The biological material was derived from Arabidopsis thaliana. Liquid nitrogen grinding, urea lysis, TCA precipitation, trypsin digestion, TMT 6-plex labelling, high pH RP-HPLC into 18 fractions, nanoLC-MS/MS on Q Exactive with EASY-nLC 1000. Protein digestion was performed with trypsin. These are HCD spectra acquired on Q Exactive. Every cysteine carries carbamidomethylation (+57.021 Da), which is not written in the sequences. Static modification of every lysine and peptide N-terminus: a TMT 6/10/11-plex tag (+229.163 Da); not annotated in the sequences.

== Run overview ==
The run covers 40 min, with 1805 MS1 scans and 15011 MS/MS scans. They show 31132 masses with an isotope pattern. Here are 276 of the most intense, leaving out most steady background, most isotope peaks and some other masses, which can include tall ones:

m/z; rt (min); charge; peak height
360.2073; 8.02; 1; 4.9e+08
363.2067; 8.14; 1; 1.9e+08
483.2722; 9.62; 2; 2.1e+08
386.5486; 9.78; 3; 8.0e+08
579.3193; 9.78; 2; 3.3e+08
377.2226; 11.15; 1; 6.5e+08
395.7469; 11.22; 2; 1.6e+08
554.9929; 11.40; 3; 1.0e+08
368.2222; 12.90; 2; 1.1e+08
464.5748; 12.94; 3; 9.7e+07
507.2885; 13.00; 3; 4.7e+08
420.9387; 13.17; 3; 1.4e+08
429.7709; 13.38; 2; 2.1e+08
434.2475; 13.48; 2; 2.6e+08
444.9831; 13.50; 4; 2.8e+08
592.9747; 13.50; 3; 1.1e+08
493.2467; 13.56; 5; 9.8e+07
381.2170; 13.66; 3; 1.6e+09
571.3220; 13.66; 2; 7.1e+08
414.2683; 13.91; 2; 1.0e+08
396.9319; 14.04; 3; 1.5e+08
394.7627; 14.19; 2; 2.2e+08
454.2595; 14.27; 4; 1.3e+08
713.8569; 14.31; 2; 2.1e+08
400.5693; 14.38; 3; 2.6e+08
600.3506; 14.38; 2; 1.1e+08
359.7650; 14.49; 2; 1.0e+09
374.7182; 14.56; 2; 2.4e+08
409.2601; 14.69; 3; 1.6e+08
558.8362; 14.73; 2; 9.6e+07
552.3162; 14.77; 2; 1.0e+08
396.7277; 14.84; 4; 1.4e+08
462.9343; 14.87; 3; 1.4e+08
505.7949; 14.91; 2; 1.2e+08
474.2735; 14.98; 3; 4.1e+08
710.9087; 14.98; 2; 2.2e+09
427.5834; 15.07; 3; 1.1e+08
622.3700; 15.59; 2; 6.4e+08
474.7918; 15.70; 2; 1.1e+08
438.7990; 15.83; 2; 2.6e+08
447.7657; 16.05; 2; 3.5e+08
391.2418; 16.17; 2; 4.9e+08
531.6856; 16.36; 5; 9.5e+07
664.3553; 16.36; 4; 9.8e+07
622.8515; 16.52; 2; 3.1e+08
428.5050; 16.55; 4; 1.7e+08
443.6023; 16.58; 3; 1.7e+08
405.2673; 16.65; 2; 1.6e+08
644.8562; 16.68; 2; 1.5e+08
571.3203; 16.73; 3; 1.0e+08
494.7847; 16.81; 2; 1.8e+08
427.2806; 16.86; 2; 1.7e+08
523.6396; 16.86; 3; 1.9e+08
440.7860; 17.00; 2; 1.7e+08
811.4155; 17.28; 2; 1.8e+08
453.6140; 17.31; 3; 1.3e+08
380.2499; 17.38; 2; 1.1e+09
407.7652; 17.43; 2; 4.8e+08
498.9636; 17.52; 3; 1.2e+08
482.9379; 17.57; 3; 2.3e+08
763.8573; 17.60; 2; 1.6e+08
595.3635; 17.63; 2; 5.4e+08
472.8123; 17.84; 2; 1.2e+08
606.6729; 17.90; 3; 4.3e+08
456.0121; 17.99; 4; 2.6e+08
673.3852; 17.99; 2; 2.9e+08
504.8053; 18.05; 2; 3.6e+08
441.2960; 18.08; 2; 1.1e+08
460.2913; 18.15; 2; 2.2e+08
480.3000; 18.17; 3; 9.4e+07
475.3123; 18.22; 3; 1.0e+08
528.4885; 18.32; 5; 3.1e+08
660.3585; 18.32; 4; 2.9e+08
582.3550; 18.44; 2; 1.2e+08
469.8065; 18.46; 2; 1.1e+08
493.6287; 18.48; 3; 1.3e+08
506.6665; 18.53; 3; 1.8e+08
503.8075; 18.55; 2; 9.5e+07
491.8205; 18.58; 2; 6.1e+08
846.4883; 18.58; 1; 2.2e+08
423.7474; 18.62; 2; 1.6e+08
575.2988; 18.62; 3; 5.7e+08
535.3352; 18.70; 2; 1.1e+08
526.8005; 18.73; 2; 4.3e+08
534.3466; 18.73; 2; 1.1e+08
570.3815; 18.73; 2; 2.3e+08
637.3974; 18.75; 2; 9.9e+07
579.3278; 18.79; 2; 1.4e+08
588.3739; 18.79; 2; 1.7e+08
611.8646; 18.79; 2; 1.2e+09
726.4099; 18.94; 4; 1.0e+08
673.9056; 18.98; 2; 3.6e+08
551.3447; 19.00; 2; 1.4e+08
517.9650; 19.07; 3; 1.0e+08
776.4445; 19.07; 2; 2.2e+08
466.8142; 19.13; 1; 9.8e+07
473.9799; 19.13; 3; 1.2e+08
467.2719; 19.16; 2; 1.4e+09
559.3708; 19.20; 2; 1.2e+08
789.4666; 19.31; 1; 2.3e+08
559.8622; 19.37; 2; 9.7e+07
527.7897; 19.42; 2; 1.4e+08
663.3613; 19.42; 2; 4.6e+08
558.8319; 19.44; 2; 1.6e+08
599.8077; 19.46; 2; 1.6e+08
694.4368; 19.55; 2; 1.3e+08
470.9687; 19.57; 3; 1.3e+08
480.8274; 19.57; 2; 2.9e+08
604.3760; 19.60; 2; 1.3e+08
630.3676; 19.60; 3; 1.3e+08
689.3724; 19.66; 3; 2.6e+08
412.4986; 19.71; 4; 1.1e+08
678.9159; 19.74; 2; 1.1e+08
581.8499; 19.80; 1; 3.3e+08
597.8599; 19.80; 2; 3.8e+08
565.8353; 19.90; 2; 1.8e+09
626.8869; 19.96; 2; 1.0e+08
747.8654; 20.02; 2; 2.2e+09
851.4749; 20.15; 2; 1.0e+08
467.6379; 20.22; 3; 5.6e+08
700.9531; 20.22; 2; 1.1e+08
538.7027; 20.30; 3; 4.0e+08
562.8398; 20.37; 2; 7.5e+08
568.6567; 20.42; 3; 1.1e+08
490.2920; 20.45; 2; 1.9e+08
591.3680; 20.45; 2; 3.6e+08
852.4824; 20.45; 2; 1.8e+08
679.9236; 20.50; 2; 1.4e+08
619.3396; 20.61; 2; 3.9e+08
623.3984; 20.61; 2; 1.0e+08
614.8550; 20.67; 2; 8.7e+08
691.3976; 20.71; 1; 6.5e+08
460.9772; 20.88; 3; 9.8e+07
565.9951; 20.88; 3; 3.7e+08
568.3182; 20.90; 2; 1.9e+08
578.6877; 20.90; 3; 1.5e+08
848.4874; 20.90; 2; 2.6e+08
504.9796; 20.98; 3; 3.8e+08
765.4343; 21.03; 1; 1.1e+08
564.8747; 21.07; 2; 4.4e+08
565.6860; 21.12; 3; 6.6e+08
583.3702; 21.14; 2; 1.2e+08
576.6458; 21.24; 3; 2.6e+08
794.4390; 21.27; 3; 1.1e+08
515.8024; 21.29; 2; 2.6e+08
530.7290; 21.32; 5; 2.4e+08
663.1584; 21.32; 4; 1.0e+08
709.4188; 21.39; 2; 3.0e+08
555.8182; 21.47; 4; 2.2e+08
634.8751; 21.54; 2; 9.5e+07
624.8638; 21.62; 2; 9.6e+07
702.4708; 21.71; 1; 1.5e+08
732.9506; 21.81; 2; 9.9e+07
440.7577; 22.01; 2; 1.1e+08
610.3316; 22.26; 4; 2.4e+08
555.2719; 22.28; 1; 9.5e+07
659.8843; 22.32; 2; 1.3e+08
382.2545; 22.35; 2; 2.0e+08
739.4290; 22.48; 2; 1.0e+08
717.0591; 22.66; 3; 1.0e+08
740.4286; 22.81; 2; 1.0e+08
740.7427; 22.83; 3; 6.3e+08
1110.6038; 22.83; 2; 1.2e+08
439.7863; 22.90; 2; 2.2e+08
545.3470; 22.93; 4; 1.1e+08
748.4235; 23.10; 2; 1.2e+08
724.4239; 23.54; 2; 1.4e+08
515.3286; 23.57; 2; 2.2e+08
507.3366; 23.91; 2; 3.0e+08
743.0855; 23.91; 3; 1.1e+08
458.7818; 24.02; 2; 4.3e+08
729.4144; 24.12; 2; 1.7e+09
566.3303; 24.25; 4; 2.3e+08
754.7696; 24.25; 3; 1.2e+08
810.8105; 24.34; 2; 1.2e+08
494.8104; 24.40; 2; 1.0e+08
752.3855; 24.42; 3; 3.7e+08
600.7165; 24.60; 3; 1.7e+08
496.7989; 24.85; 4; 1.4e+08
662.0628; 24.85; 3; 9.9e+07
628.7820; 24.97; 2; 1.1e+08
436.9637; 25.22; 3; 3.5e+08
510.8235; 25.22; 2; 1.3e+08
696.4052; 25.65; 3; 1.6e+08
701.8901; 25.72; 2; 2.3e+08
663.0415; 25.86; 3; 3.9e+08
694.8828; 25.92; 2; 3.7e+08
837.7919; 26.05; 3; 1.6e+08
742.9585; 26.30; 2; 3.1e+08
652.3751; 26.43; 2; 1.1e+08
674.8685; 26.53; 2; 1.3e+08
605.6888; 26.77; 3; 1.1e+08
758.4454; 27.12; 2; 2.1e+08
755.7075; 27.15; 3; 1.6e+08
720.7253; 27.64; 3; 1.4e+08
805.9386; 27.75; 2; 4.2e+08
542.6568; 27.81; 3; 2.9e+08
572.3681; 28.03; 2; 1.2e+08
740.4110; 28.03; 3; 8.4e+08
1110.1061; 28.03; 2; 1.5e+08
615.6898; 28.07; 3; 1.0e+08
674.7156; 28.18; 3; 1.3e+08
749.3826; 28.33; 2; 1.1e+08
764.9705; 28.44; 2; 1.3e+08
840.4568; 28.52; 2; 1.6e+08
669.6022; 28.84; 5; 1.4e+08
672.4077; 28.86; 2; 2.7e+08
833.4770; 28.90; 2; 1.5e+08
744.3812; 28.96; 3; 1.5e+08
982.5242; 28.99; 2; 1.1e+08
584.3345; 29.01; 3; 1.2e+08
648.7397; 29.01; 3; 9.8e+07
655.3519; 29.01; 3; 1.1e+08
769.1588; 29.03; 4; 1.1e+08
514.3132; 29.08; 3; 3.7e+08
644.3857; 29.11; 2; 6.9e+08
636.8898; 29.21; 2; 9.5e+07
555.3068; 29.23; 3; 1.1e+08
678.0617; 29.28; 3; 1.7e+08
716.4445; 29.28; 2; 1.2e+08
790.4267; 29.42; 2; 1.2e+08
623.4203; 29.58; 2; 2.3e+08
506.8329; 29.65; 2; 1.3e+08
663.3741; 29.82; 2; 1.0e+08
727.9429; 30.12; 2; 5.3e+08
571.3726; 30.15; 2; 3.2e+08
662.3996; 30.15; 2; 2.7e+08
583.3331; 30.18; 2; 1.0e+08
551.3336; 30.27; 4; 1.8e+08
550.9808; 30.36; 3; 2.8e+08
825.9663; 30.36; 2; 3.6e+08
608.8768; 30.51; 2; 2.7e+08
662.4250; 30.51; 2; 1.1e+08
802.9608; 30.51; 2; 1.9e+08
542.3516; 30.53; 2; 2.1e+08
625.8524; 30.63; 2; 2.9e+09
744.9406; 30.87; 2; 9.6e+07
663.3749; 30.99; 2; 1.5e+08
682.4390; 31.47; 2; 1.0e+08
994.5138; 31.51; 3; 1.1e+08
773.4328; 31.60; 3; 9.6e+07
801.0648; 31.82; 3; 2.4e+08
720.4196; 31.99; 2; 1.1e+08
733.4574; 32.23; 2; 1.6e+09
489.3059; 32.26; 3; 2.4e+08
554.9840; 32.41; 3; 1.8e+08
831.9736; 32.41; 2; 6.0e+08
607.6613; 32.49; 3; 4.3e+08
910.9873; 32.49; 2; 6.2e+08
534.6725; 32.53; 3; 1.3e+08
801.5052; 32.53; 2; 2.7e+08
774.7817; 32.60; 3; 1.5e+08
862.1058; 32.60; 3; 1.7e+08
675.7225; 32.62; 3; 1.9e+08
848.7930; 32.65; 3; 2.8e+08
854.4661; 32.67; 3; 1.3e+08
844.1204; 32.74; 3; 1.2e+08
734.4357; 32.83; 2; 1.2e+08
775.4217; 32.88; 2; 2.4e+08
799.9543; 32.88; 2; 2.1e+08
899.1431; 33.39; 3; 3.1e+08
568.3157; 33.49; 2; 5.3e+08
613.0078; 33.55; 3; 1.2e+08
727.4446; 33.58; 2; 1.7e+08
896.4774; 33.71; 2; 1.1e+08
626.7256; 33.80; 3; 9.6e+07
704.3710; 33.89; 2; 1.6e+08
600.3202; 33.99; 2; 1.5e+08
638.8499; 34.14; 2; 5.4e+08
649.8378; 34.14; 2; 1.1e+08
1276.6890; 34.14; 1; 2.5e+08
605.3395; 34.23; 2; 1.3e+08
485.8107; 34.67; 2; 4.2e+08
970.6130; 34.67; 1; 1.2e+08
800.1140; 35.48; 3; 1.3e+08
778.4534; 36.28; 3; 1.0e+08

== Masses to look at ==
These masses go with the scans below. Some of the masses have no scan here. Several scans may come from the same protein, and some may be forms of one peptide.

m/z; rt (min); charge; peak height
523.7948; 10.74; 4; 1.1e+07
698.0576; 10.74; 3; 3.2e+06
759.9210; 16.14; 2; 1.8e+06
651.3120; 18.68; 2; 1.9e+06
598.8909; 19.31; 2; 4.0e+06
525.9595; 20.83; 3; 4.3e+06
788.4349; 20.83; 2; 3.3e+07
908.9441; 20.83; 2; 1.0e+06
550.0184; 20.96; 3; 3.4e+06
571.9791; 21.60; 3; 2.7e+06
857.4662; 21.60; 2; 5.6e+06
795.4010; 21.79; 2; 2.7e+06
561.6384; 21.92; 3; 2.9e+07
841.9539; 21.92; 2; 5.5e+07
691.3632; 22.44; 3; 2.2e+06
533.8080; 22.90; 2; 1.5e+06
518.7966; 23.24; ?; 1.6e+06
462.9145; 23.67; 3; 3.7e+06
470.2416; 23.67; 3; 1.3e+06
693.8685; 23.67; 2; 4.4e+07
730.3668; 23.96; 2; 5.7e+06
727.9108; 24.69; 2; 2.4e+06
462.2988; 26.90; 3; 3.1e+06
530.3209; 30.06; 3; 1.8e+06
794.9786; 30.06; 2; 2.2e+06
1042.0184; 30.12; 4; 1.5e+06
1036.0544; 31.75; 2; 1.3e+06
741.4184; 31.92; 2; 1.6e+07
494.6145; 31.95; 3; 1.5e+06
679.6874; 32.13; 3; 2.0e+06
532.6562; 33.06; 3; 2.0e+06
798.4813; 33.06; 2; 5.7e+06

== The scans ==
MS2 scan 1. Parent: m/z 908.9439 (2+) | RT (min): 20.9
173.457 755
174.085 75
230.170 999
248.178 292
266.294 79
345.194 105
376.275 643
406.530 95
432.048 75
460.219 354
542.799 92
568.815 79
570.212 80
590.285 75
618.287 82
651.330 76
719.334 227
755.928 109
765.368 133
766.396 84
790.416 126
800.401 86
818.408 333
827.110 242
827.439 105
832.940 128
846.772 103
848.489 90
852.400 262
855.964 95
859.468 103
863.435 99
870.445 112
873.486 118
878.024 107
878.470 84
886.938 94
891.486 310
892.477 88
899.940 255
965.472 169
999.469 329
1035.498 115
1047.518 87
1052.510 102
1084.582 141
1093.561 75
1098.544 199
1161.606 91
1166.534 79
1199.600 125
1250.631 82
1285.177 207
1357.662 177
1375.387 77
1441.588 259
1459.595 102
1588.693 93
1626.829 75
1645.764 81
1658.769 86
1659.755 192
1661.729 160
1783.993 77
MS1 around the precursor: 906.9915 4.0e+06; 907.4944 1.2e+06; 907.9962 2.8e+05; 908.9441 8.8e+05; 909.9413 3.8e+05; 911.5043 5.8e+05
Assignments: y1 at 376.275, y3 at 651.330, y5 at 765.368, y6 at 852.400, y7 at 999.469, y8 at 1098.544, y9 at 1199.600, y11 at 1357.662, b1 at 345.194, b2 at 460.219, b4 at 618.287, b5 at 719.334, b6 at 818.408, b7 at 965.472, b8 at 1052.510, b10 at 1166.534, b12 at 1441.588, b6-H2O at 800.401, precursor-H2O++ at 899.940, cleaved tag at 230.170
Potential peptides:
1. DDGTTVFSGGCDK, 99%
Source protein: Protein RAE1 (RAE1, Q38942)

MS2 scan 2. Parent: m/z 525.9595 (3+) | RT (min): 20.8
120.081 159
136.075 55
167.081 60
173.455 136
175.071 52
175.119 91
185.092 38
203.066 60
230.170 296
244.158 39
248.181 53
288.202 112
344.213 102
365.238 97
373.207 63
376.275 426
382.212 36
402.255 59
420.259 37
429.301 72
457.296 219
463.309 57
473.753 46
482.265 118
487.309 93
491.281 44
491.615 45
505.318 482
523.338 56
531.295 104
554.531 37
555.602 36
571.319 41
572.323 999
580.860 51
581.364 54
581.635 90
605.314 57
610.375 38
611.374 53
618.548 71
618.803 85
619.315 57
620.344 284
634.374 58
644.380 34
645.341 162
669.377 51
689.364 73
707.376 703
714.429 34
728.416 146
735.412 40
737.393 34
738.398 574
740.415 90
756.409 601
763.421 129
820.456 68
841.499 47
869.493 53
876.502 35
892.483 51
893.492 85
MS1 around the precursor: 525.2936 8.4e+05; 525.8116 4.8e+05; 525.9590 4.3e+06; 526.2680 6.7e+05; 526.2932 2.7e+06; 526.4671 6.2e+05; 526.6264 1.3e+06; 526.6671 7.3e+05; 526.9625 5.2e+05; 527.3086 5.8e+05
Assignments: y1 at 376.275, y2 at 505.318, y3 at 620.344, y4 at 707.376, y5 at 820.456, b1 at 344.213, b2 at 457.296, b3 at 572.323, b4 at 669.377, b5 at 756.409, b6 at 869.493, y2-H2O at 487.309, y2-H2O++ at 244.158, y4-H2O at 689.364, b5-H2O at 738.398, a2 at 429.301, a5 at 728.416, a6 at 841.499, internal-PS-H2O at 167.081, internal-SD-CO at 175.071, internal-PS at 185.092, internal-SD at 203.066, cleaved tag at 230.170
Potential peptides:
1. NLDPSISDEK, 99%
Source protein: Polyadenylate-binding protein 2 (PAB2, P42731)

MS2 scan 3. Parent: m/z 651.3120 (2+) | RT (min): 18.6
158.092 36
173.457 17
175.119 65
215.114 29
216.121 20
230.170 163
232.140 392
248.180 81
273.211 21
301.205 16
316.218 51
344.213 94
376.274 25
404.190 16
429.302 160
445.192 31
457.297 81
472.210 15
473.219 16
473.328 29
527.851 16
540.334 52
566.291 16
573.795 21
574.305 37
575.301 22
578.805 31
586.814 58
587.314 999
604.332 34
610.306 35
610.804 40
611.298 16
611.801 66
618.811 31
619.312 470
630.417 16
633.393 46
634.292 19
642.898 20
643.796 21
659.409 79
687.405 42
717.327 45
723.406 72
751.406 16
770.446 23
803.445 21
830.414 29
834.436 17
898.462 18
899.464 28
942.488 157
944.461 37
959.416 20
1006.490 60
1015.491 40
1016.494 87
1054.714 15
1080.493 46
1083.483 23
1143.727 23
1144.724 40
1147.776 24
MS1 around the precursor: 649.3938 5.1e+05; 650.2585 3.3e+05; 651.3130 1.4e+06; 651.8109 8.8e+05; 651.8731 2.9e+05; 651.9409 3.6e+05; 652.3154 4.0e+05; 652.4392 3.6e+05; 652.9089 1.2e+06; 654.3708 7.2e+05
Assignments: y1 at 175.119, y2 at 232.140, y4 at 404.190, b1 at 344.213, b2 at 457.297, b3 at 604.332, b4 at 751.406, y1-NH3 at 158.092, y2-NH3 at 215.114, y6-CH4SO at 634.292, b3-CH4SO at 540.334, b4-CH4SO at 687.405, b5-CH4SO at 834.436, b7-CH4SO at 1006.490, a1 at 316.218, a2 at 429.302, a4 at 723.406, precursor-CH4SO++ at 619.312, cleaved tag at 230.170
Potential peptides:
1. NIM(ox)FM(ox)GDGR, 99%
Source protein: Pectinesterase/pectinesterase inhibitor 3 (PME3, O49006)

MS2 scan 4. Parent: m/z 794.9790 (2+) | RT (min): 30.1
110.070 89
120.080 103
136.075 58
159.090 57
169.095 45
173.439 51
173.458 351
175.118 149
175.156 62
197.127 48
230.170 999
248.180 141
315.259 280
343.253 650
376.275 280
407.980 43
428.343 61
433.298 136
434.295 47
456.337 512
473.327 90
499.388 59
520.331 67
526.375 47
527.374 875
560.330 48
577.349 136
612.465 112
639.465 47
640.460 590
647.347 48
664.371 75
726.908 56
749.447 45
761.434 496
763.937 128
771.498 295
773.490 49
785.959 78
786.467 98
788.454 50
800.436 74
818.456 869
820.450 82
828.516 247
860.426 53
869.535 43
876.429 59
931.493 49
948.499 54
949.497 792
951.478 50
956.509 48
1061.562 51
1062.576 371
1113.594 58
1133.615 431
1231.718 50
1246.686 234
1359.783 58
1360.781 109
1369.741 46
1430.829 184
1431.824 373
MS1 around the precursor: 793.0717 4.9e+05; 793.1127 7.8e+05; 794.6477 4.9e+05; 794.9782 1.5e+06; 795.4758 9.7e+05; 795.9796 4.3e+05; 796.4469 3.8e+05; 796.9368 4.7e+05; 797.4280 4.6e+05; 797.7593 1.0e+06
Assignments: y1 at 376.275, y2 at 433.298, y3 at 520.331, y4 at 577.349, y6 at 761.434, y7 at 818.456, y8 at 949.497, y9 at 1062.576, y10 at 1133.615, b1 at 343.253, b2 at 456.337, b3 at 527.374, b4 at 640.460, b5 at 771.498, b6 at 828.516, y7-H2O at 800.436, y8-H2O at 931.493, a1 at 315.259, a2 at 428.343, a4 at 612.465, precursor-NH3++ at 786.467, cleaved tag at 230.170
Potential peptides:
1. LLAIMGPSGSGK, 25%
2. LLALMGPSGSGK, 25%
3. ILALMGPSGSGK, 25%
4. ILAIMGPSGSGK, 25%
The I/L forms fit the peaks equally well.
Source protein: ABC transporter G family member 7 (ABCG7, Q9ZU35) (or a close relative)

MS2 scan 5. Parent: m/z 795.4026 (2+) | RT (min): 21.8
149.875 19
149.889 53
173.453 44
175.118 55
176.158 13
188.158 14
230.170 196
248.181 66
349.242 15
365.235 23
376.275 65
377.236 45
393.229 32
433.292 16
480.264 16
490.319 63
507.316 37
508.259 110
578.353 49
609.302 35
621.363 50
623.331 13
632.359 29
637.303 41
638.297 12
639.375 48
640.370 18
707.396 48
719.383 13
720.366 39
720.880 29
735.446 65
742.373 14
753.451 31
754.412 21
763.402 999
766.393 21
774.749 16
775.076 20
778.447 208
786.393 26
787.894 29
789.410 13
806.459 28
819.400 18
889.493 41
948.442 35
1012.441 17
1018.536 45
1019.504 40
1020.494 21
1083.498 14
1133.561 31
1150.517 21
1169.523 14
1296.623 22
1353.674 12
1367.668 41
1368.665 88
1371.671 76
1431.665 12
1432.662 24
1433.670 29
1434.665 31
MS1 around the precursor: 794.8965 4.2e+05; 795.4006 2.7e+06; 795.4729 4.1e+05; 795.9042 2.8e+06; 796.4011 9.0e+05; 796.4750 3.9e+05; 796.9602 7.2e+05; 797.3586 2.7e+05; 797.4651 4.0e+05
Assignments: y1 at 376.275, y2 at 507.316, y3 at 578.353, y4 at 707.396, y5 at 806.459, b1 at 393.229, b2 at 508.259, b3 at 637.303, b6 at 1012.441, b7 at 1083.498, y7-CH4SO at 1018.536, a1 at 365.235, a2 at 480.264, a3 at 609.302, precursor-CH4SO++ at 763.402, precursor-H2O++ at 786.393, cleaved tag at 230.170
Potential peptides:
1. YDEM(ox)VEAMK, 99%
Source protein: 14-3-3-like protein GF14 epsilon (GRF10, P48347) (or a close relative)

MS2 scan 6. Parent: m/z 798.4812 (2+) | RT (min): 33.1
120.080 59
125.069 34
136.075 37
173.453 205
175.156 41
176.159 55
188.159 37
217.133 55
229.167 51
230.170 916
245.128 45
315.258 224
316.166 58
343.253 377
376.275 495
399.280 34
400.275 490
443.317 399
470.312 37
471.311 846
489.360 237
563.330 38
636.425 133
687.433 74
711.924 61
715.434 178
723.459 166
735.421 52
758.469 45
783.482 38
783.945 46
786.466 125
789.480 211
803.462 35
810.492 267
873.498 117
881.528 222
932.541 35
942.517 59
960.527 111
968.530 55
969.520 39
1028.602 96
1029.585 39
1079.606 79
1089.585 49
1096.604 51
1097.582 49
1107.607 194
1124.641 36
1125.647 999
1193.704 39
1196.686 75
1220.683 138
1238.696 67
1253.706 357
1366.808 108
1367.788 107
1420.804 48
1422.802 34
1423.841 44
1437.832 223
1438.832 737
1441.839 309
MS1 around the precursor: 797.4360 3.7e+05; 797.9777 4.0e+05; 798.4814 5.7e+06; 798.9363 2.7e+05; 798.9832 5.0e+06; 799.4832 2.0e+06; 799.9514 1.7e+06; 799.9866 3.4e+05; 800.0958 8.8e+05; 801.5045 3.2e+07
Assignments: y1 at 376.275, y2 at 489.360, y3 at 636.425, y4 at 723.459, y5 at 810.492, y6 at 881.528, y7 at 1028.602, y8 at 1125.647, y8++ at 563.330, y9 at 1196.686, y10 at 1253.706, b1 at 343.253, b2 at 400.275, b3 at 471.311, b5 at 715.434, b6 at 786.466, b7 at 873.498, b8 at 960.527, b9 at 1107.607, b10 at 1220.683, b8-H2O at 942.517, b9-H2O at 1089.585, a1 at 315.258, a3 at 443.317, a5 at 687.433, a8 at 932.541, a9 at 1079.606, precursor-H2O++ at 789.480, internal-PF-CO at 217.133, internal-PF at 245.128, internal-APF at 316.166, imm(F) at 120.080, cleaved tag at 230.170
Potential peptides:
1. LGAPFASSFLK, 99%
Source protein: Indole-3-acetic acid-amido synthetase GH3.15 (GH3.15, Q8GZ29)

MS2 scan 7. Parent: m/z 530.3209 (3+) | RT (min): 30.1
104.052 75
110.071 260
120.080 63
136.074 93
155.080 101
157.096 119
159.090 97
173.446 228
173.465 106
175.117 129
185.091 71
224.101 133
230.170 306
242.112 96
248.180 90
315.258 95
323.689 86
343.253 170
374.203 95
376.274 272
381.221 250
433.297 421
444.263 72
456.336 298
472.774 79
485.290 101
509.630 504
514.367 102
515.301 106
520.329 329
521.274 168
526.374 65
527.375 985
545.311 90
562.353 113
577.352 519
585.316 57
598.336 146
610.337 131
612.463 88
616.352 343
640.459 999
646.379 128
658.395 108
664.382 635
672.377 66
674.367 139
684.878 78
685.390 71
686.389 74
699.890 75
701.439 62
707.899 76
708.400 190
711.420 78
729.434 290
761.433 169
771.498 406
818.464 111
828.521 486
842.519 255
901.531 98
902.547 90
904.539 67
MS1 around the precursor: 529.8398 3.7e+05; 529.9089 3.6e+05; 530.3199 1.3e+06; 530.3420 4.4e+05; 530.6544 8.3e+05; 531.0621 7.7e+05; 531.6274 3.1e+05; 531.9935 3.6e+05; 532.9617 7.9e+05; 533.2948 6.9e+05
Assignments: y1 at 376.274, y2 at 433.297, y3 at 520.329, y4 at 577.352, y5 at 664.382, y6 at 761.433, y6++ at 381.221, y7 at 818.464, b1 at 343.253, b2 at 456.336, b3 at 527.375, b4 at 640.459, b5 at 771.498, b6 at 828.521, y5-H2O++ at 323.689, a1 at 315.258, a4 at 612.463, internal-GP at 155.080, internal-PS-CO at 157.096, internal-PS at 185.091, internal-GPS-H2O at 224.101, internal-GPS at 242.112, imm(M) at 104.052, cleaved tag at 230.170
Potential peptides:
1. LLAIMGPSGSGK, 25%
2. LLALMGPSGSGK, 25%
3. ILALMGPSGSGK, 25%
4. ILAIMGPSGSGK, 25%
The I/L forms fit the peaks equally well.
Source protein: ABC transporter G family member 7 (ABCG7, Q9ZU35) (or a close relative)

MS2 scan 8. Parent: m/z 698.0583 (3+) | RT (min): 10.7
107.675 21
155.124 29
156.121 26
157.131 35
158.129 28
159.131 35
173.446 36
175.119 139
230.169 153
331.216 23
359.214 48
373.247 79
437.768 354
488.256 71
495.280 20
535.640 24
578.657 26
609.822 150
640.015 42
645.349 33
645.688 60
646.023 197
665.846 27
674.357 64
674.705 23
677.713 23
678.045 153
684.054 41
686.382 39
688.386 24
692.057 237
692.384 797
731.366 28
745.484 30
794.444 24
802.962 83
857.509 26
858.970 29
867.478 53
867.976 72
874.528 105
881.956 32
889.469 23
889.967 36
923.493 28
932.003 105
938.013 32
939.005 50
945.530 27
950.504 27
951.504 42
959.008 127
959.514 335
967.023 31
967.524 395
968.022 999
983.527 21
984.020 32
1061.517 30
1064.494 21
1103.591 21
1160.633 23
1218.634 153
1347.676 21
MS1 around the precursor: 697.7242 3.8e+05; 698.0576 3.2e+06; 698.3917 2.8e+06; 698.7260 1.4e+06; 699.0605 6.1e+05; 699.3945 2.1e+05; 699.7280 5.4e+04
Assignments: y1 at 175.119, y4 at 745.484, y4++ at 373.247, y5 at 874.528, y5++ at 437.768, y8 at 1160.633, y10++ at 802.962, y10+++ at 535.640, y11++ at 867.478, y11+++ at 578.657, b1 at 359.214, b2 at 488.256, b5++ at 495.280, b6 at 1103.591, b7 at 1218.634, b7++ at 609.822, b8 at 1347.676, b9++ at 731.366, b11++ at 959.514, y5-NH3 at 857.509, y10-NH3++ at 794.444, y11-NH3++ at 858.970, b11-H2O++ at 950.504, a1 at 331.216, precursor-H2O+++ at 692.057, precursor-NH3+++ at 692.384, cleaved tag at 230.169, y11++ isotope at 867.976
Potential peptides:
1. EESKGNDENVKR, 99%
Source protein: 14-3-3-like protein GF14 epsilon (GRF10, P48347)

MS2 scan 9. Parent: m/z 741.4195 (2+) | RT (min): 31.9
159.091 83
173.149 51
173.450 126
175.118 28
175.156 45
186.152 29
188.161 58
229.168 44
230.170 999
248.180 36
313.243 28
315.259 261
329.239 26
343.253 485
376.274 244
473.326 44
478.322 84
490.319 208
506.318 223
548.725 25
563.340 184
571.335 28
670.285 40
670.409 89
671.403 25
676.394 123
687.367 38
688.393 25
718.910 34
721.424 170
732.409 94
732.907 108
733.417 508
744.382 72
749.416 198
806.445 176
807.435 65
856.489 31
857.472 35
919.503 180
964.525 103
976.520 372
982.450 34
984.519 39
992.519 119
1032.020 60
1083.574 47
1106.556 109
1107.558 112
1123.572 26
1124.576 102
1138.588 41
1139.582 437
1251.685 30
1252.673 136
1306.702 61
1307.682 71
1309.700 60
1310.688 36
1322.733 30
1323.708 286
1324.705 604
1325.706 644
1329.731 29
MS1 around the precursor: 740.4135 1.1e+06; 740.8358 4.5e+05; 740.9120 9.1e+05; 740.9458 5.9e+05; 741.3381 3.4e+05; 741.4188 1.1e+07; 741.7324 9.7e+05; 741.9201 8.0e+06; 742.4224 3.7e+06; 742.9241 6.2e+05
Assignments: y1 at 376.274, y2 at 490.319, y3 at 676.394, y4 at 733.417, y5 at 919.503, y6 at 976.520, y7 at 1139.582, b1 at 343.253, b2 at 506.318, b3 at 563.340, b4 at 749.416, b5 at 806.445, b6 at 992.519, b7 at 1106.556, a1 at 315.259, a2 at 478.322, a4 at 721.424, a6 at 964.525, precursor-H2O++ at 732.409, precursor-NH3++ at 732.907, imm(W) at 159.091, cleaved tag at 230.170, b7 isotope at 1107.558
Potential peptides:
1. LYGWGWNK, 99%
Source protein: Ultraviolet-B receptor UVR8 (UVR8, Q9FN03)

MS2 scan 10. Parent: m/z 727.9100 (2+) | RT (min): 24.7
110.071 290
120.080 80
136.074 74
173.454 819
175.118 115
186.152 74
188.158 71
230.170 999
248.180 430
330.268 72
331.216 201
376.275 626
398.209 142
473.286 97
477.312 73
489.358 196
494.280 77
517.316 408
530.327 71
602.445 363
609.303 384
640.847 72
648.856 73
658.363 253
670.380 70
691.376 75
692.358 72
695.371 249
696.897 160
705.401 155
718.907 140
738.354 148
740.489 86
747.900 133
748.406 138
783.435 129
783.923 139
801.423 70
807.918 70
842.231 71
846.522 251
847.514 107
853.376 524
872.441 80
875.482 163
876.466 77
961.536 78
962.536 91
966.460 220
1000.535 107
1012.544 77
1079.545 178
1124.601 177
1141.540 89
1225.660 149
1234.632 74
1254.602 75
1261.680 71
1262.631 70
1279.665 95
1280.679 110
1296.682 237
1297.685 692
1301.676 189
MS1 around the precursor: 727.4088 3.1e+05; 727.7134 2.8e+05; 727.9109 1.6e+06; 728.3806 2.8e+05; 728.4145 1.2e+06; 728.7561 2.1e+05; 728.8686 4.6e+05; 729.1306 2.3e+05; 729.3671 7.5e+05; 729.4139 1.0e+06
Assignments: y1 at 376.275, y2 at 489.358, y3 at 602.445, y5 at 846.522, y6 at 961.536, y7 at 1124.601, b1 at 331.216, b2 at 494.280, b3 at 609.303, b4 at 738.354, b5 at 853.376, b6 at 966.460, b7 at 1079.545, precursor-H2O++ at 718.907, imm(Y) at 136.074, cleaved tag at 230.170, y6 isotope at 962.536
Potential peptides:
1. TYDEDLLK, 99%
Source protein: a variant or close relative of Indole-3-acetic acid-amido synthetase GH3.15 (GH3.15, Q8GZ29)

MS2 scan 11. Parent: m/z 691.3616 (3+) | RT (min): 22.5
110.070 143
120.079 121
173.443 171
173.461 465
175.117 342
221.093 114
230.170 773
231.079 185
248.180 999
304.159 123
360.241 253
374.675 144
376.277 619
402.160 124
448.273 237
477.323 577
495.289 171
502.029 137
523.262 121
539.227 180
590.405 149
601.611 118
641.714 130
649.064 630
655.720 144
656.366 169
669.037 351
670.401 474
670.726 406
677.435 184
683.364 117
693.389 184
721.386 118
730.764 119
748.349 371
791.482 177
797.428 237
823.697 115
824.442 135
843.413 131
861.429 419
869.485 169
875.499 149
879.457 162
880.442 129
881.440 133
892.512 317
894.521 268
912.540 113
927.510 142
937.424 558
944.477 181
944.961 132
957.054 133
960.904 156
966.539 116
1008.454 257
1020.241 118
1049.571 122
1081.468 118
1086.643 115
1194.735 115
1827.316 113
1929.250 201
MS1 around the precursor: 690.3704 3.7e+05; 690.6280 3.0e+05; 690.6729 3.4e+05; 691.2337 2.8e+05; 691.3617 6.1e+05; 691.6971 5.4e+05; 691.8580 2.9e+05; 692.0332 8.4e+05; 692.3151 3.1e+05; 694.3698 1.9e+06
Assignments: y1 at 376.277, y2 at 477.323, y3 at 590.405, y4 at 677.435, y5 at 791.482, b4 at 748.349, b5 at 861.429, b6 at 1008.454, y6-NH3 at 875.499, b5-CH4SO at 797.428, b5-H2O at 843.413, cleaved tag at 230.170
Potential peptides:
1. M(ox)QNELM(ox)TATNSLTK, 99%
Source protein: Dimethylallyl, adenosine tRNA methylthiotransferase (At1g62780, Q8VY70)

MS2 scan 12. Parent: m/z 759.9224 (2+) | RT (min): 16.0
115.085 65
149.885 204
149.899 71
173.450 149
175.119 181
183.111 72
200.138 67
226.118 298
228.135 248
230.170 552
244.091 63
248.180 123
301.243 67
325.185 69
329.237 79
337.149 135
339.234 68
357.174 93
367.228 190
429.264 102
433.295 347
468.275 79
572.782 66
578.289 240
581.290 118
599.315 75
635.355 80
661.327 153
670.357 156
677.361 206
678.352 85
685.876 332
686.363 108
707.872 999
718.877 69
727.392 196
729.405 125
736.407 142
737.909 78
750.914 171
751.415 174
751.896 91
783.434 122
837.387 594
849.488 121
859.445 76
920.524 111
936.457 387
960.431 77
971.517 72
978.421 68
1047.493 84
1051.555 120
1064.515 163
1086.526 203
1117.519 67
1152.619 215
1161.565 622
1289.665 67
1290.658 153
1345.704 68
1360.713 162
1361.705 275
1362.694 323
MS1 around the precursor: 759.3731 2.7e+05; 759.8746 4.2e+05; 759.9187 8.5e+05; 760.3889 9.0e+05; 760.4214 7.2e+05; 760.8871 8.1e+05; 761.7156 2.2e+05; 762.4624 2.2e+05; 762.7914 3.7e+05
Assignments: y2 at 433.295, y4 at 635.355, y5 at 736.407, y6 at 849.488, y7 at 920.524, y8 at 1051.555, y9 at 1152.619, b1 at 367.228, b2 at 468.275, b3 at 599.315, b4 at 670.357, b5 at 783.434, b7 at 971.517, a1 at 339.234, precursor-H2O++ at 750.914, precursor-NH3++ at 751.415, cleaved tag at 230.170
Potential peptides:
1. HTMALTSDGK, 99%
Source protein: Ultraviolet-B receptor UVR8 (UVR8, Q9FN03)

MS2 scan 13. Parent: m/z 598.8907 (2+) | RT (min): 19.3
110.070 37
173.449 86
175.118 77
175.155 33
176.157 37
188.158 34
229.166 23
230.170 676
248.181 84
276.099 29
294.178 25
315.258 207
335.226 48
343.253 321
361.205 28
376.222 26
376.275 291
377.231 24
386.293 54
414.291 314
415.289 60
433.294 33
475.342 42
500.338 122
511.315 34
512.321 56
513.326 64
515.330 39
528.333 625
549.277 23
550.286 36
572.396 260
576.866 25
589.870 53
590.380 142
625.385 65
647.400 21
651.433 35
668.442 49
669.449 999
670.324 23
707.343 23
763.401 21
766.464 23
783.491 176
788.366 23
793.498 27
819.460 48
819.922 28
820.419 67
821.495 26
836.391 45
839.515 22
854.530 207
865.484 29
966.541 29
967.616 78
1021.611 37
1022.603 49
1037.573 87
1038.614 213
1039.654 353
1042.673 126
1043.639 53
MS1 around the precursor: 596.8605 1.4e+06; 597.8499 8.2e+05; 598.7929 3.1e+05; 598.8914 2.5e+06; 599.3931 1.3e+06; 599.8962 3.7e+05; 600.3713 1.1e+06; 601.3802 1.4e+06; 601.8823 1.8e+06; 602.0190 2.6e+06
Assignments: y1 at 376.275, y2 at 475.342, y3 at 572.396, y4 at 669.449, y4++ at 335.226, y5 at 783.491, y6 at 854.530, b1 at 343.253, b2 at 414.291, b3 at 528.333, b4 at 625.385, y4-H2O at 651.433, y5-NH3 at 766.464, a1 at 315.258, a2 at 386.293, a3 at 500.338, precursor-NH3++ at 590.380, internal-PPV at 294.178, cleaved tag at 230.170
Potential peptides:
1. LANPPVK, 99%
Source protein: Threonine synthase 2, chloroplastic (TS2, Q9SSP5)

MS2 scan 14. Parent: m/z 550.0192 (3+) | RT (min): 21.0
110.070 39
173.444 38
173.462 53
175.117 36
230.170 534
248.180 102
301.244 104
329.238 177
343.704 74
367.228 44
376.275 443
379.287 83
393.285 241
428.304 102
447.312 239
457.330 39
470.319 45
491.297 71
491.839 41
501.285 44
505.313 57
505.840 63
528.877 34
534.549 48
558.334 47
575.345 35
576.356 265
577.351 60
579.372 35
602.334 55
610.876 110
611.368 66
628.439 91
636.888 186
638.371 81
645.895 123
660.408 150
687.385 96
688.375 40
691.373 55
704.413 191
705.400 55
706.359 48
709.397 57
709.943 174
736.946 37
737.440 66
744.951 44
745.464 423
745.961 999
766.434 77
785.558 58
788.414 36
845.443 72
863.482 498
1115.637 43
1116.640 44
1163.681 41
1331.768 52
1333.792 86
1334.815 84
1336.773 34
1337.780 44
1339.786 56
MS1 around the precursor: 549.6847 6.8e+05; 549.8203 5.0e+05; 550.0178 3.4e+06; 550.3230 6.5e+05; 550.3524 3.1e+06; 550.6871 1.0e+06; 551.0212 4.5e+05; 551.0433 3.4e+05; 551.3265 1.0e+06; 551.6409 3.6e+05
Assignments: y1 at 376.275, y2 at 491.297, y3 at 638.371, y4 at 709.397, y5 at 766.434, y6 at 863.482, y7++ at 610.876, y8++ at 660.408, b1 at 329.238, b2 at 428.304, b3 at 785.558, b3++ at 393.285, b5++ at 470.319, b6++ at 505.840, b7++ at 579.372, b8++ at 636.888, a1 at 301.244, cleaved tag at 230.170
Potential peptides:
1. VVKPGAFDK, 99%
Source protein: a variant or close relative of Indole-3-acetic acid-amido synthetase GH3.15 (GH3.15, Q8GZ29)

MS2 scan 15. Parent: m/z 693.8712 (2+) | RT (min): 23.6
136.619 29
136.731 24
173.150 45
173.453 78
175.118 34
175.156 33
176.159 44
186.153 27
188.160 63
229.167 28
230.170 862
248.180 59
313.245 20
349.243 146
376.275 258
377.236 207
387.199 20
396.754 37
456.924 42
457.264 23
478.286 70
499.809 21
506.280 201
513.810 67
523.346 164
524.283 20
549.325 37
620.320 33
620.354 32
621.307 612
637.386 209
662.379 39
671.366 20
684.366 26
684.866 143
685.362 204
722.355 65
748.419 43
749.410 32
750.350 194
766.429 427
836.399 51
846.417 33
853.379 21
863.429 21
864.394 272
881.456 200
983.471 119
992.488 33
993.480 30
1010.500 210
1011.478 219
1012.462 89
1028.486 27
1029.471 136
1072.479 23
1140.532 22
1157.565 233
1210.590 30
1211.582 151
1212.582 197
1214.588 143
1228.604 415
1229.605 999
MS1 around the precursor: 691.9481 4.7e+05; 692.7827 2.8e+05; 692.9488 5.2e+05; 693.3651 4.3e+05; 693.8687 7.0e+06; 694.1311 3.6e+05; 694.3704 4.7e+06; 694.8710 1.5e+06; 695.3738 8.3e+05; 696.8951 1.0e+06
Assignments: y1 at 376.275, y2 at 523.346, y3 at 637.386, y4 at 766.429, y5 at 881.456, y6 at 1010.500, b1 at 377.236, b2 at 506.280, b3 at 621.307, b4 at 750.350, b5 at 864.394, y3-NH3 at 620.354, y4-H2O at 748.419, y4-NH3 at 749.410, y6-H2O at 992.488, y6-NH3 at 993.480, a1 at 349.243, a2 at 478.286, a4 at 722.355, a5 at 836.399, precursor-H2O++ at 684.866, precursor-NH3++ at 685.362, cleaved tag at 230.170
Potential peptides:
1. FEDENFK, 99%
Source protein: Peptidyl-prolyl cis-trans isomerase CYP19-3 (CYP19-3, Q38867)

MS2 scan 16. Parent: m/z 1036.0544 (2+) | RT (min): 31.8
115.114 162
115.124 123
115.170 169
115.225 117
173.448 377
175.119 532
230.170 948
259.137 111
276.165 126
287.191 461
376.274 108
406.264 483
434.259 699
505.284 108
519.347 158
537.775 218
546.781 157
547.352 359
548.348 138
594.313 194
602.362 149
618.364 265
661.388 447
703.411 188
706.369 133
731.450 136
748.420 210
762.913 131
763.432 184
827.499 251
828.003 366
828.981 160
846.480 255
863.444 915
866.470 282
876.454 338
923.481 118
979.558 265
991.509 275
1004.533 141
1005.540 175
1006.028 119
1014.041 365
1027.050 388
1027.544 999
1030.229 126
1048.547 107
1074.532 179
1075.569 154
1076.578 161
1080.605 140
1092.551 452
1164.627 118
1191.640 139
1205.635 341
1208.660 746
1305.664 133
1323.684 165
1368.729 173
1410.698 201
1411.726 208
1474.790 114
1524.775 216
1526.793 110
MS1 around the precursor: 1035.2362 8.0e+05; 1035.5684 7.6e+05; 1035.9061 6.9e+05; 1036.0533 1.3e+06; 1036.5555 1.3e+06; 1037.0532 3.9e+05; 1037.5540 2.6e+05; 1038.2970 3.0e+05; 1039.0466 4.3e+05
Assignments: y1 at 175.119, y2 at 276.165, y5 at 602.362, y6 at 703.411, y7 at 866.470, y8 at 979.558, y9 at 1080.605, y10 at 1208.660, y11 at 1323.684, y13 at 1524.775, b1 at 287.191, b2 at 434.259, b3 at 547.352, b4 at 661.388, b5 at 748.420, b6 at 863.444, b7 at 991.509, b8 at 1092.551, b9 at 1205.635, y2-NH3 at 259.137, y10-NH3 at 1191.640, y11-H2O at 1305.664, b8-H2O at 1074.532, a2 at 406.264, a3 at 519.347, precursor-H2O++ at 1027.050, precursor-NH3++ at 1027.544, cleaved tag at 230.170
Potential peptides:
1. GFLNSDQTLYTNLVTR, 99%
Source protein: Peroxidase 17 (PER17, Q9SJZ2)
Probably co-isolated: TSSLIDSAASSGGSPPILKPLFESQR, charge 3, m/z 1035.24; its peaks: b3 at 505.284, b4 at 618.364, b5 at 731.450, b6 at 846.480, y7 at 876.454

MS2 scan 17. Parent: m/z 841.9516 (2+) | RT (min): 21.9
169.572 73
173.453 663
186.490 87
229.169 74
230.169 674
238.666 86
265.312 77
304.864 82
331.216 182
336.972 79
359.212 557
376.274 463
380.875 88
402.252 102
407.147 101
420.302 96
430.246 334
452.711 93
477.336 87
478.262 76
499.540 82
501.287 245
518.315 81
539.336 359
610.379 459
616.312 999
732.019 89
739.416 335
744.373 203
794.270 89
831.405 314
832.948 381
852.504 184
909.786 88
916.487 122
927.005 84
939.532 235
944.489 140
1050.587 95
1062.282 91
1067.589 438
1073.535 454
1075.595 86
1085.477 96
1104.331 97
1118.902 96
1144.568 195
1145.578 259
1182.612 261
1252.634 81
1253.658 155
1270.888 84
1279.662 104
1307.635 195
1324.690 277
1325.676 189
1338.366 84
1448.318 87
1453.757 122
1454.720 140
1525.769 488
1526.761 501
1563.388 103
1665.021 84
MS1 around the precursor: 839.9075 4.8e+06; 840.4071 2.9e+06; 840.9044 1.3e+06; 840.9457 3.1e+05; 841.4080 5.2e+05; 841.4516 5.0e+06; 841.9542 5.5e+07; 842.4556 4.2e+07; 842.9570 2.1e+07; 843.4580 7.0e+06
Assignments: y1 at 376.274, y2 at 539.336, y3 at 610.379, y4 at 739.416, y5 at 852.504, y6 at 939.532, y7 at 1067.589, y8 at 1182.612, y9 at 1253.658, y10 at 1324.690, b1 at 359.212, b2 at 430.246, b3 at 501.287, b4 at 616.312, b5 at 744.373, b6 at 831.405, b7 at 944.489, b8 at 1073.535, b9 at 1144.568, b10 at 1307.635, a1 at 331.216, a2 at 402.252, a7 at 916.487, precursor-H2O++ at 832.948, cleaved tag at 230.169, b9 isotope at 1145.578
Potential peptides:
1. EAADQSLEAYK, 99%
Source protein: 14-3-3-like protein GF14 epsilon (GRF10, P48347)

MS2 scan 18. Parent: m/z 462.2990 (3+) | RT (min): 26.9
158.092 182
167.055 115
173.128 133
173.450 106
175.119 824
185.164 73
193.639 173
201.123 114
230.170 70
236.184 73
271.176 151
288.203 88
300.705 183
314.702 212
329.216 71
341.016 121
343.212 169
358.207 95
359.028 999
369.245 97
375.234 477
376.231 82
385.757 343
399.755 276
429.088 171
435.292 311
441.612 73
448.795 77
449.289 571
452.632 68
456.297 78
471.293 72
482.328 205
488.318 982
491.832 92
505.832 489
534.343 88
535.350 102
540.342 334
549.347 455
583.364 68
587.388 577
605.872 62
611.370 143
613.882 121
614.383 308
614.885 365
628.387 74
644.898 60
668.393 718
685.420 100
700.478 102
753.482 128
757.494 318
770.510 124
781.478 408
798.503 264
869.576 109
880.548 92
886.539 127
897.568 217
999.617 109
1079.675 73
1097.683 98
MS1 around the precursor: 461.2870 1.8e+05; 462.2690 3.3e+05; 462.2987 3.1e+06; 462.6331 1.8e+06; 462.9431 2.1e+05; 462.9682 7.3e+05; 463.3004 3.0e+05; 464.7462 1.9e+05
Assignments: y1 at 175.119, y2 at 288.203, y3 at 375.234, y4 at 488.318, y5 at 587.388, y6 at 700.478, y7 at 757.494, y8 at 886.539, y9 at 999.617, b1++ at 193.639, b3++ at 314.702, b4 at 685.420, b4++ at 343.212, b5 at 798.503, b5++ at 399.755, b6 at 897.568, b6++ at 449.289, b7++ at 505.832, b8 at 1097.683, b8++ at 549.347, y1-NH3 at 158.092, y2-NH3 at 271.176, y3-NH3 at 358.207, y4-NH3 at 471.293, b2-NH3 at 482.328, b3-NH3 at 611.370, b4-NH3 at 668.393, b5-NH3 at 781.478, b6-NH3 at 880.548, b8-H2O at 1079.675, b8-H2O++ at 540.342, a5 at 770.510, a6 at 869.576, precursor-H2O+++ at 456.297, internal-LS-CO at 173.128, internal-LS at 201.123, cleaved tag at 230.170
Potential peptides:
1. RLEGLVLSIR, 99%
Source protein: Transmembrane emp24 domain-containing protein p24delta5 (At1g21900, Q8RWM6)

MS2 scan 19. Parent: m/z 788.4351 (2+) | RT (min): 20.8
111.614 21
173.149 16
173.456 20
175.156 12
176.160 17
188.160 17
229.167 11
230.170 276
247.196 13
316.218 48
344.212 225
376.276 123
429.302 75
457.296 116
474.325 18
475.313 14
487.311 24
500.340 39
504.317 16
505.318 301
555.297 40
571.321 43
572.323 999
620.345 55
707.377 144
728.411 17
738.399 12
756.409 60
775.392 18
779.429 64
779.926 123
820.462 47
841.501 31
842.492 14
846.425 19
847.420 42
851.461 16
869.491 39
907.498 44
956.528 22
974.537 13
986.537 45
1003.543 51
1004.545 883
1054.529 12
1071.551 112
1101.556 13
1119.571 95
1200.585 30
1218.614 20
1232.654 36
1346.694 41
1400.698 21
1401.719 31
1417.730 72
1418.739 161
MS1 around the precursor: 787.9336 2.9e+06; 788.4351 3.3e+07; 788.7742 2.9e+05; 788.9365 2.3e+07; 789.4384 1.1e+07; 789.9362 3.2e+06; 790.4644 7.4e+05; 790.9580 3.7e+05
The same neutral mass as scan 2, in a different charge state and at about the same time. Recurring here: scan 2's b3, b5, b6, y1, y2, y3, y4 and y5.
Assignments: y1 at 376.276, y2 at 505.318, y3 at 620.345, y4 at 707.377, y5 at 820.462, y6 at 907.498, y7 at 1004.545, y8 at 1119.571, y9 at 1232.654, b1 at 344.212, b2 at 457.296, b3 at 572.323, b5 at 756.409, b6 at 869.491, b7 at 956.528, b8 at 1071.551, b9 at 1200.585, y2-H2O at 487.311, y7-H2O at 986.537, y8-H2O at 1101.556, b3-NH3 at 555.297, b5-H2O at 738.399, b8-NH3 at 1054.529, a1 at 316.218, a2 at 429.302, a5 at 728.411, a6 at 841.501, precursor-H2O++ at 779.429, precursor-NH3++ at 779.926, cleaved tag at 230.170
Potential peptides:
1. NLDPSISDEK, 99%
Source protein: Polyadenylate-binding protein 2 (PAB2, P42731)

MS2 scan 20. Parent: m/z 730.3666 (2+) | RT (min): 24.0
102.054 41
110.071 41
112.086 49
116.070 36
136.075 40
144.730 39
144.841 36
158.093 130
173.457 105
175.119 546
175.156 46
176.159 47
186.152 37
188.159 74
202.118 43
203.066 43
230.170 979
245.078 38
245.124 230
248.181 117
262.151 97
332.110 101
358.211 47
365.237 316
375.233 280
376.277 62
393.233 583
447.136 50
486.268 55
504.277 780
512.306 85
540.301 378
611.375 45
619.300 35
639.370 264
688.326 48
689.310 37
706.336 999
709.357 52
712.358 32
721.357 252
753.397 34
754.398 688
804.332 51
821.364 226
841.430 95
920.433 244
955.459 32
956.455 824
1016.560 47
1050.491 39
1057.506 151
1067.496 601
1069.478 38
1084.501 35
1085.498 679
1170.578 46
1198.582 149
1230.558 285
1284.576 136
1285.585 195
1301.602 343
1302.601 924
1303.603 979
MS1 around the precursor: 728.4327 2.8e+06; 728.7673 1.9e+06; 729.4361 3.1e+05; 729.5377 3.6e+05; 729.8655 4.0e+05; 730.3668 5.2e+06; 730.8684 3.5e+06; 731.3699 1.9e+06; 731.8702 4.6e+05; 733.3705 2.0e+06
Assignments: y1 at 175.119, y2 at 262.151, y3 at 375.233, y4 at 504.277, y5 at 619.300, y6 at 706.336, y7 at 821.364, y8 at 920.433, y9 at 1067.496, b1 at 393.233, b2 at 540.301, b3 at 639.370, b4 at 754.398, b5 at 841.430, b6 at 956.455, b7 at 1085.498, b8 at 1198.582, y1-NH3 at 158.093, y2-NH3 at 245.124, y3-NH3 at 358.211, y4-H2O at 486.268, y6-H2O at 688.326, y6-NH3 at 689.310, y7-NH3 at 804.332, a1 at 365.237, a2 at 512.306, a3 at 611.375, a7 at 1057.506, precursor-H2O++ at 721.357, internal-DS at 203.066, internal-DE at 245.078, internal-SDE at 332.110, internal-DSDE at 447.136, imm(E) at 102.054, imm(R-NH3) at 112.086, imm(Y) at 136.075, cleaved tag at 230.170
Potential peptides:
1. YFVDSDEISR, 99%
Source protein: Protein COFACTOR ASSEMBLY OF COMPLEX C SUBUNIT B CCB4, chloroplastic (CCB4, Q6NQK9)

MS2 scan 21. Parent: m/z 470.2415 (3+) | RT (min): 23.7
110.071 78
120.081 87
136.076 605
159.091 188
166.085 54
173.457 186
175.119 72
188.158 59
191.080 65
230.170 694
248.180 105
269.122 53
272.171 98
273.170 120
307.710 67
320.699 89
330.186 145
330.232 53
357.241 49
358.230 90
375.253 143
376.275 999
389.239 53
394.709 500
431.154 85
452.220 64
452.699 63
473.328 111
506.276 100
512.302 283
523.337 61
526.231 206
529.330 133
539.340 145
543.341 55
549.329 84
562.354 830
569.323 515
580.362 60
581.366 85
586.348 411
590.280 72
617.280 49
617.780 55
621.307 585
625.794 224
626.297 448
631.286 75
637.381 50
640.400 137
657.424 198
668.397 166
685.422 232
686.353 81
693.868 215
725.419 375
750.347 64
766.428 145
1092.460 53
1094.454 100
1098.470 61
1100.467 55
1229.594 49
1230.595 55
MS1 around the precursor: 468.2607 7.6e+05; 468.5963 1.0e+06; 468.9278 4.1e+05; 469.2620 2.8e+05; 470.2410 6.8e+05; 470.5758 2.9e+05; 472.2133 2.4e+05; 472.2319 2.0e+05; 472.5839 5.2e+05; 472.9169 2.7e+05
Compared with scan 15, the neutral mass is about 21.97 Da heavier. The peaks in common include scan 15's b2, b3, y1, y2 and y3.
Assignments: y1 at 376.275, y2 at 523.337, y3 at 637.381, y4++ at 394.709, y5++ at 452.220, b2 at 506.276, b3 at 621.307, imm(F) at 120.081, cleaved tag at 230.170
Potential peptides:
1. FEDENFK + a sodium ion in place of a proton (+21.982 Da) (site open), 90%
Source protein: Peptidyl-prolyl cis-trans isomerase CYP19-3 (CYP19-3, Q38867)

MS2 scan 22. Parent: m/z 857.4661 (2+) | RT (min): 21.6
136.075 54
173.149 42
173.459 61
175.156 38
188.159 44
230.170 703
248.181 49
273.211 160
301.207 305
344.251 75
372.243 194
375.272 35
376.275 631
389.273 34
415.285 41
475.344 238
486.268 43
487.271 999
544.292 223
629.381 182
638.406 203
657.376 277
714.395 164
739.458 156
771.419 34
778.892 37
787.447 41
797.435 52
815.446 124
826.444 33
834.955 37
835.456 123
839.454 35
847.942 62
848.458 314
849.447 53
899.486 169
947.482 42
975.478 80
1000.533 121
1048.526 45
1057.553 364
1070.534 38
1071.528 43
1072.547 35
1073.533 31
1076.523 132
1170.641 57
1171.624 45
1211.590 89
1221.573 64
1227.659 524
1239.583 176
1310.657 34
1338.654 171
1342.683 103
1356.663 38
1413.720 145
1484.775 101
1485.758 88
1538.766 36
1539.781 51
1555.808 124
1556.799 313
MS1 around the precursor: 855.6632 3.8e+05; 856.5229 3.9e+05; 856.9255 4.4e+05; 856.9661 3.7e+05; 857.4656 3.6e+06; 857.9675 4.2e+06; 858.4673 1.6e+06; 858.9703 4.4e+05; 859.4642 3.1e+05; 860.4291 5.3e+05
Assignments: y1 at 376.275, y2 at 475.344, y3 at 638.406, y4 at 739.458, y5 at 899.486, y6 at 1000.533, y7 at 1057.553, y8 at 1170.641, y9 at 1227.659, y10 at 1342.683, y11 at 1413.720, b1 at 301.207, b2 at 372.243, b3 at 487.271, b4 at 544.292, b5 at 657.376, b6 at 714.395, b7 at 815.446, b8 at 975.478, b9 at 1076.523, b10 at 1239.583, b11 at 1338.654, b7-H2O at 797.435, b10-H2O at 1221.573, a1 at 273.211, a2 at 344.251, a5 at 629.381, a7 at 787.447, a8 at 947.482, a9 at 1048.526, a10 at 1211.590, a11 at 1310.657, precursor-H2O++ at 848.458, imm(Y) at 136.075, cleaved tag at 230.170
Potential peptides:
1. AADGLGTCTYVK, 99%
Source protein: Peptidyl-prolyl cis-trans isomerase (At1g26550, A0A178WE75)

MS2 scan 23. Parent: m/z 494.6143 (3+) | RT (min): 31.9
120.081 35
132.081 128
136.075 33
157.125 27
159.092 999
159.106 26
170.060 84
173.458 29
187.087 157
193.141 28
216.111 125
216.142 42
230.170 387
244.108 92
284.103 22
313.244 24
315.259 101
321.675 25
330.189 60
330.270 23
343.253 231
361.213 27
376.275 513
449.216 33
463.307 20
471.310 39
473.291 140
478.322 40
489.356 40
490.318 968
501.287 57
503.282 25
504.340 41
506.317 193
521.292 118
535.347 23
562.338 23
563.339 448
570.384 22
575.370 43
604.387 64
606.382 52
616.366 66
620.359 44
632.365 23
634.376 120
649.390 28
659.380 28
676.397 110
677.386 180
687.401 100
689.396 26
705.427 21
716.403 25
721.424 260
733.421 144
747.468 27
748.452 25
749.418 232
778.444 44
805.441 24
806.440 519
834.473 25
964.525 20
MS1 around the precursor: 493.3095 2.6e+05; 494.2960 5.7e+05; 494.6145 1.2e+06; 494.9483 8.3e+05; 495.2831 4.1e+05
Same neutral mass as scan 9, in a different charge state and at about the same time. The peaks in common include scan 9's b2, b3, b4, b5, y1, y2, y3 and y4.
Assignments: y1 at 376.275, y2 at 490.318, y3 at 676.397, y4 at 733.421, b1 at 343.253, b2 at 506.317, b3 at 563.339, b4 at 749.418, b5 at 806.440, y2-NH3 at 473.291, y3-NH3++ at 330.189, a1 at 315.259, a2 at 478.322, a3 at 535.347, a4 at 721.424, a5 at 778.444, internal-GW-CO at 216.111, internal-GW at 244.108, imm(Y) at 136.075, imm(W) at 159.092, cleaved tag at 230.170
Potential peptides:
1. LYGWGWNK, 99%
Source protein: Ultraviolet-B receptor UVR8 (UVR8, Q9FN03)

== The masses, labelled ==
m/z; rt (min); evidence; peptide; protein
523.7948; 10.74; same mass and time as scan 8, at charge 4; EESKGNDENVKR; GRF10
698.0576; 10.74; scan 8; EESKGNDENVKR; GRF10
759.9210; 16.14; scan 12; HTMALTSDGK; UVR8
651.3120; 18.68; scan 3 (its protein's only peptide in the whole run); NIM(ox)FM(ox)GDGR; PME3 (rests on one peptide)
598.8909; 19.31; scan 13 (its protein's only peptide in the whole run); LANPPVK; TS2 (rests on one peptide)
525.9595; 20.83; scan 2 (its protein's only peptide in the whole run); NLDPSISDEK; PAB2 (rests on one peptide)
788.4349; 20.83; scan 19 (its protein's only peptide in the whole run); NLDPSISDEK; PAB2 (rests on one peptide)
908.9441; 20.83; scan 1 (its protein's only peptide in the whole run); DDGTTVFSGGCDK; RAE1 (rests on one peptide)
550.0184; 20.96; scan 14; VVKPGAFDK; a variant or close relative of GH3.15
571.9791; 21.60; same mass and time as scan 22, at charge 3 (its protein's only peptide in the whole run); AADGLGTCTYVK; Peptidyl-prolyl cis-trans isomerase (A0A178WE75) (rests on one peptide)
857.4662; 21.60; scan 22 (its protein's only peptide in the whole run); AADGLGTCTYVK; Peptidyl-prolyl cis-trans isomerase (A0A178WE75) (rests on one peptide)
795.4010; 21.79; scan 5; YDEM(ox)VEAMK; GRF10 (or a close relative)
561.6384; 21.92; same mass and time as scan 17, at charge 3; EAADQSLEAYK; GRF10
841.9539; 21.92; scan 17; EAADQSLEAYK; GRF10
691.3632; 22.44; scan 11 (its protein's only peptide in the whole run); M(ox)QNELM(ox)TATNSLTK; Dimethylallyl, adenosine tRNA methylthiotransferase (Q8VY70) (rests on one peptide)
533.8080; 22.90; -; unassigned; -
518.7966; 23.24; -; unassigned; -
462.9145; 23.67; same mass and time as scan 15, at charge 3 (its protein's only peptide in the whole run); FEDENFK; CYP19-3 (rests on one peptide)
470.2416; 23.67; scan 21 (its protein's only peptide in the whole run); FEDENFK with a sodium ion in place of a proton (+21.982 Da); the site is not settled; CYP19-3 (rests on one peptide)
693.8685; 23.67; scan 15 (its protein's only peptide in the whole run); FEDENFK; CYP19-3 (rests on one peptide)
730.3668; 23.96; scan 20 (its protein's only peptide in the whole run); YFVDSDEISR; CCB4 (rests on one peptide)
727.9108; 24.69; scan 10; TYDEDLLK; a variant or close relative of GH3.15
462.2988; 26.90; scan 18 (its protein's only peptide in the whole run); RLEGLVLSIR; At1g21900 (rests on one peptide)
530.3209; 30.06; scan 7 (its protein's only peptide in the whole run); LLAIMGPSGSGK (I or L uncertain); ABCG7 (or a close relative) (rests on one peptide)
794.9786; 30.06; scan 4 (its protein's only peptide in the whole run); LLAIMGPSGSGK (I or L uncertain); ABCG7 (or a close relative) (rests on one peptide)
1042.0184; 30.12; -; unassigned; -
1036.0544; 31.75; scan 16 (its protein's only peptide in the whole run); GFLNSDQTLYTNLVTR; PER17 (rests on one peptide)
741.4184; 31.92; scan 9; LYGWGWNK; UVR8
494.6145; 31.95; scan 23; LYGWGWNK; UVR8
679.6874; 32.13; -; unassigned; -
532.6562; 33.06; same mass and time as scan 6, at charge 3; LGAPFASSFLK; GH3.15
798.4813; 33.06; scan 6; LGAPFASSFLK; GH3.15

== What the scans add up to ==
- Scans 5, 8 and 17: 3 peptides of 14-3-3-like protein GF14 epsilon (GRF10, P48347). These scans cover residues 21-29, 71-82 and 144-154 of its 254 residues. 1 of the peptides could also come from a close relative.
- Scans 6, 10 and 14: 3 peptides of Indole-3-acetic acid-amido synthetase GH3.15 (GH3.15, Q8GZ29) or of its close relatives.
- Scans 9, 12 and 23: 2 peptides of Ultraviolet-B receptor UVR8 (UVR8, Q9FN03). These scans cover residues 287-304 of its 440 residues.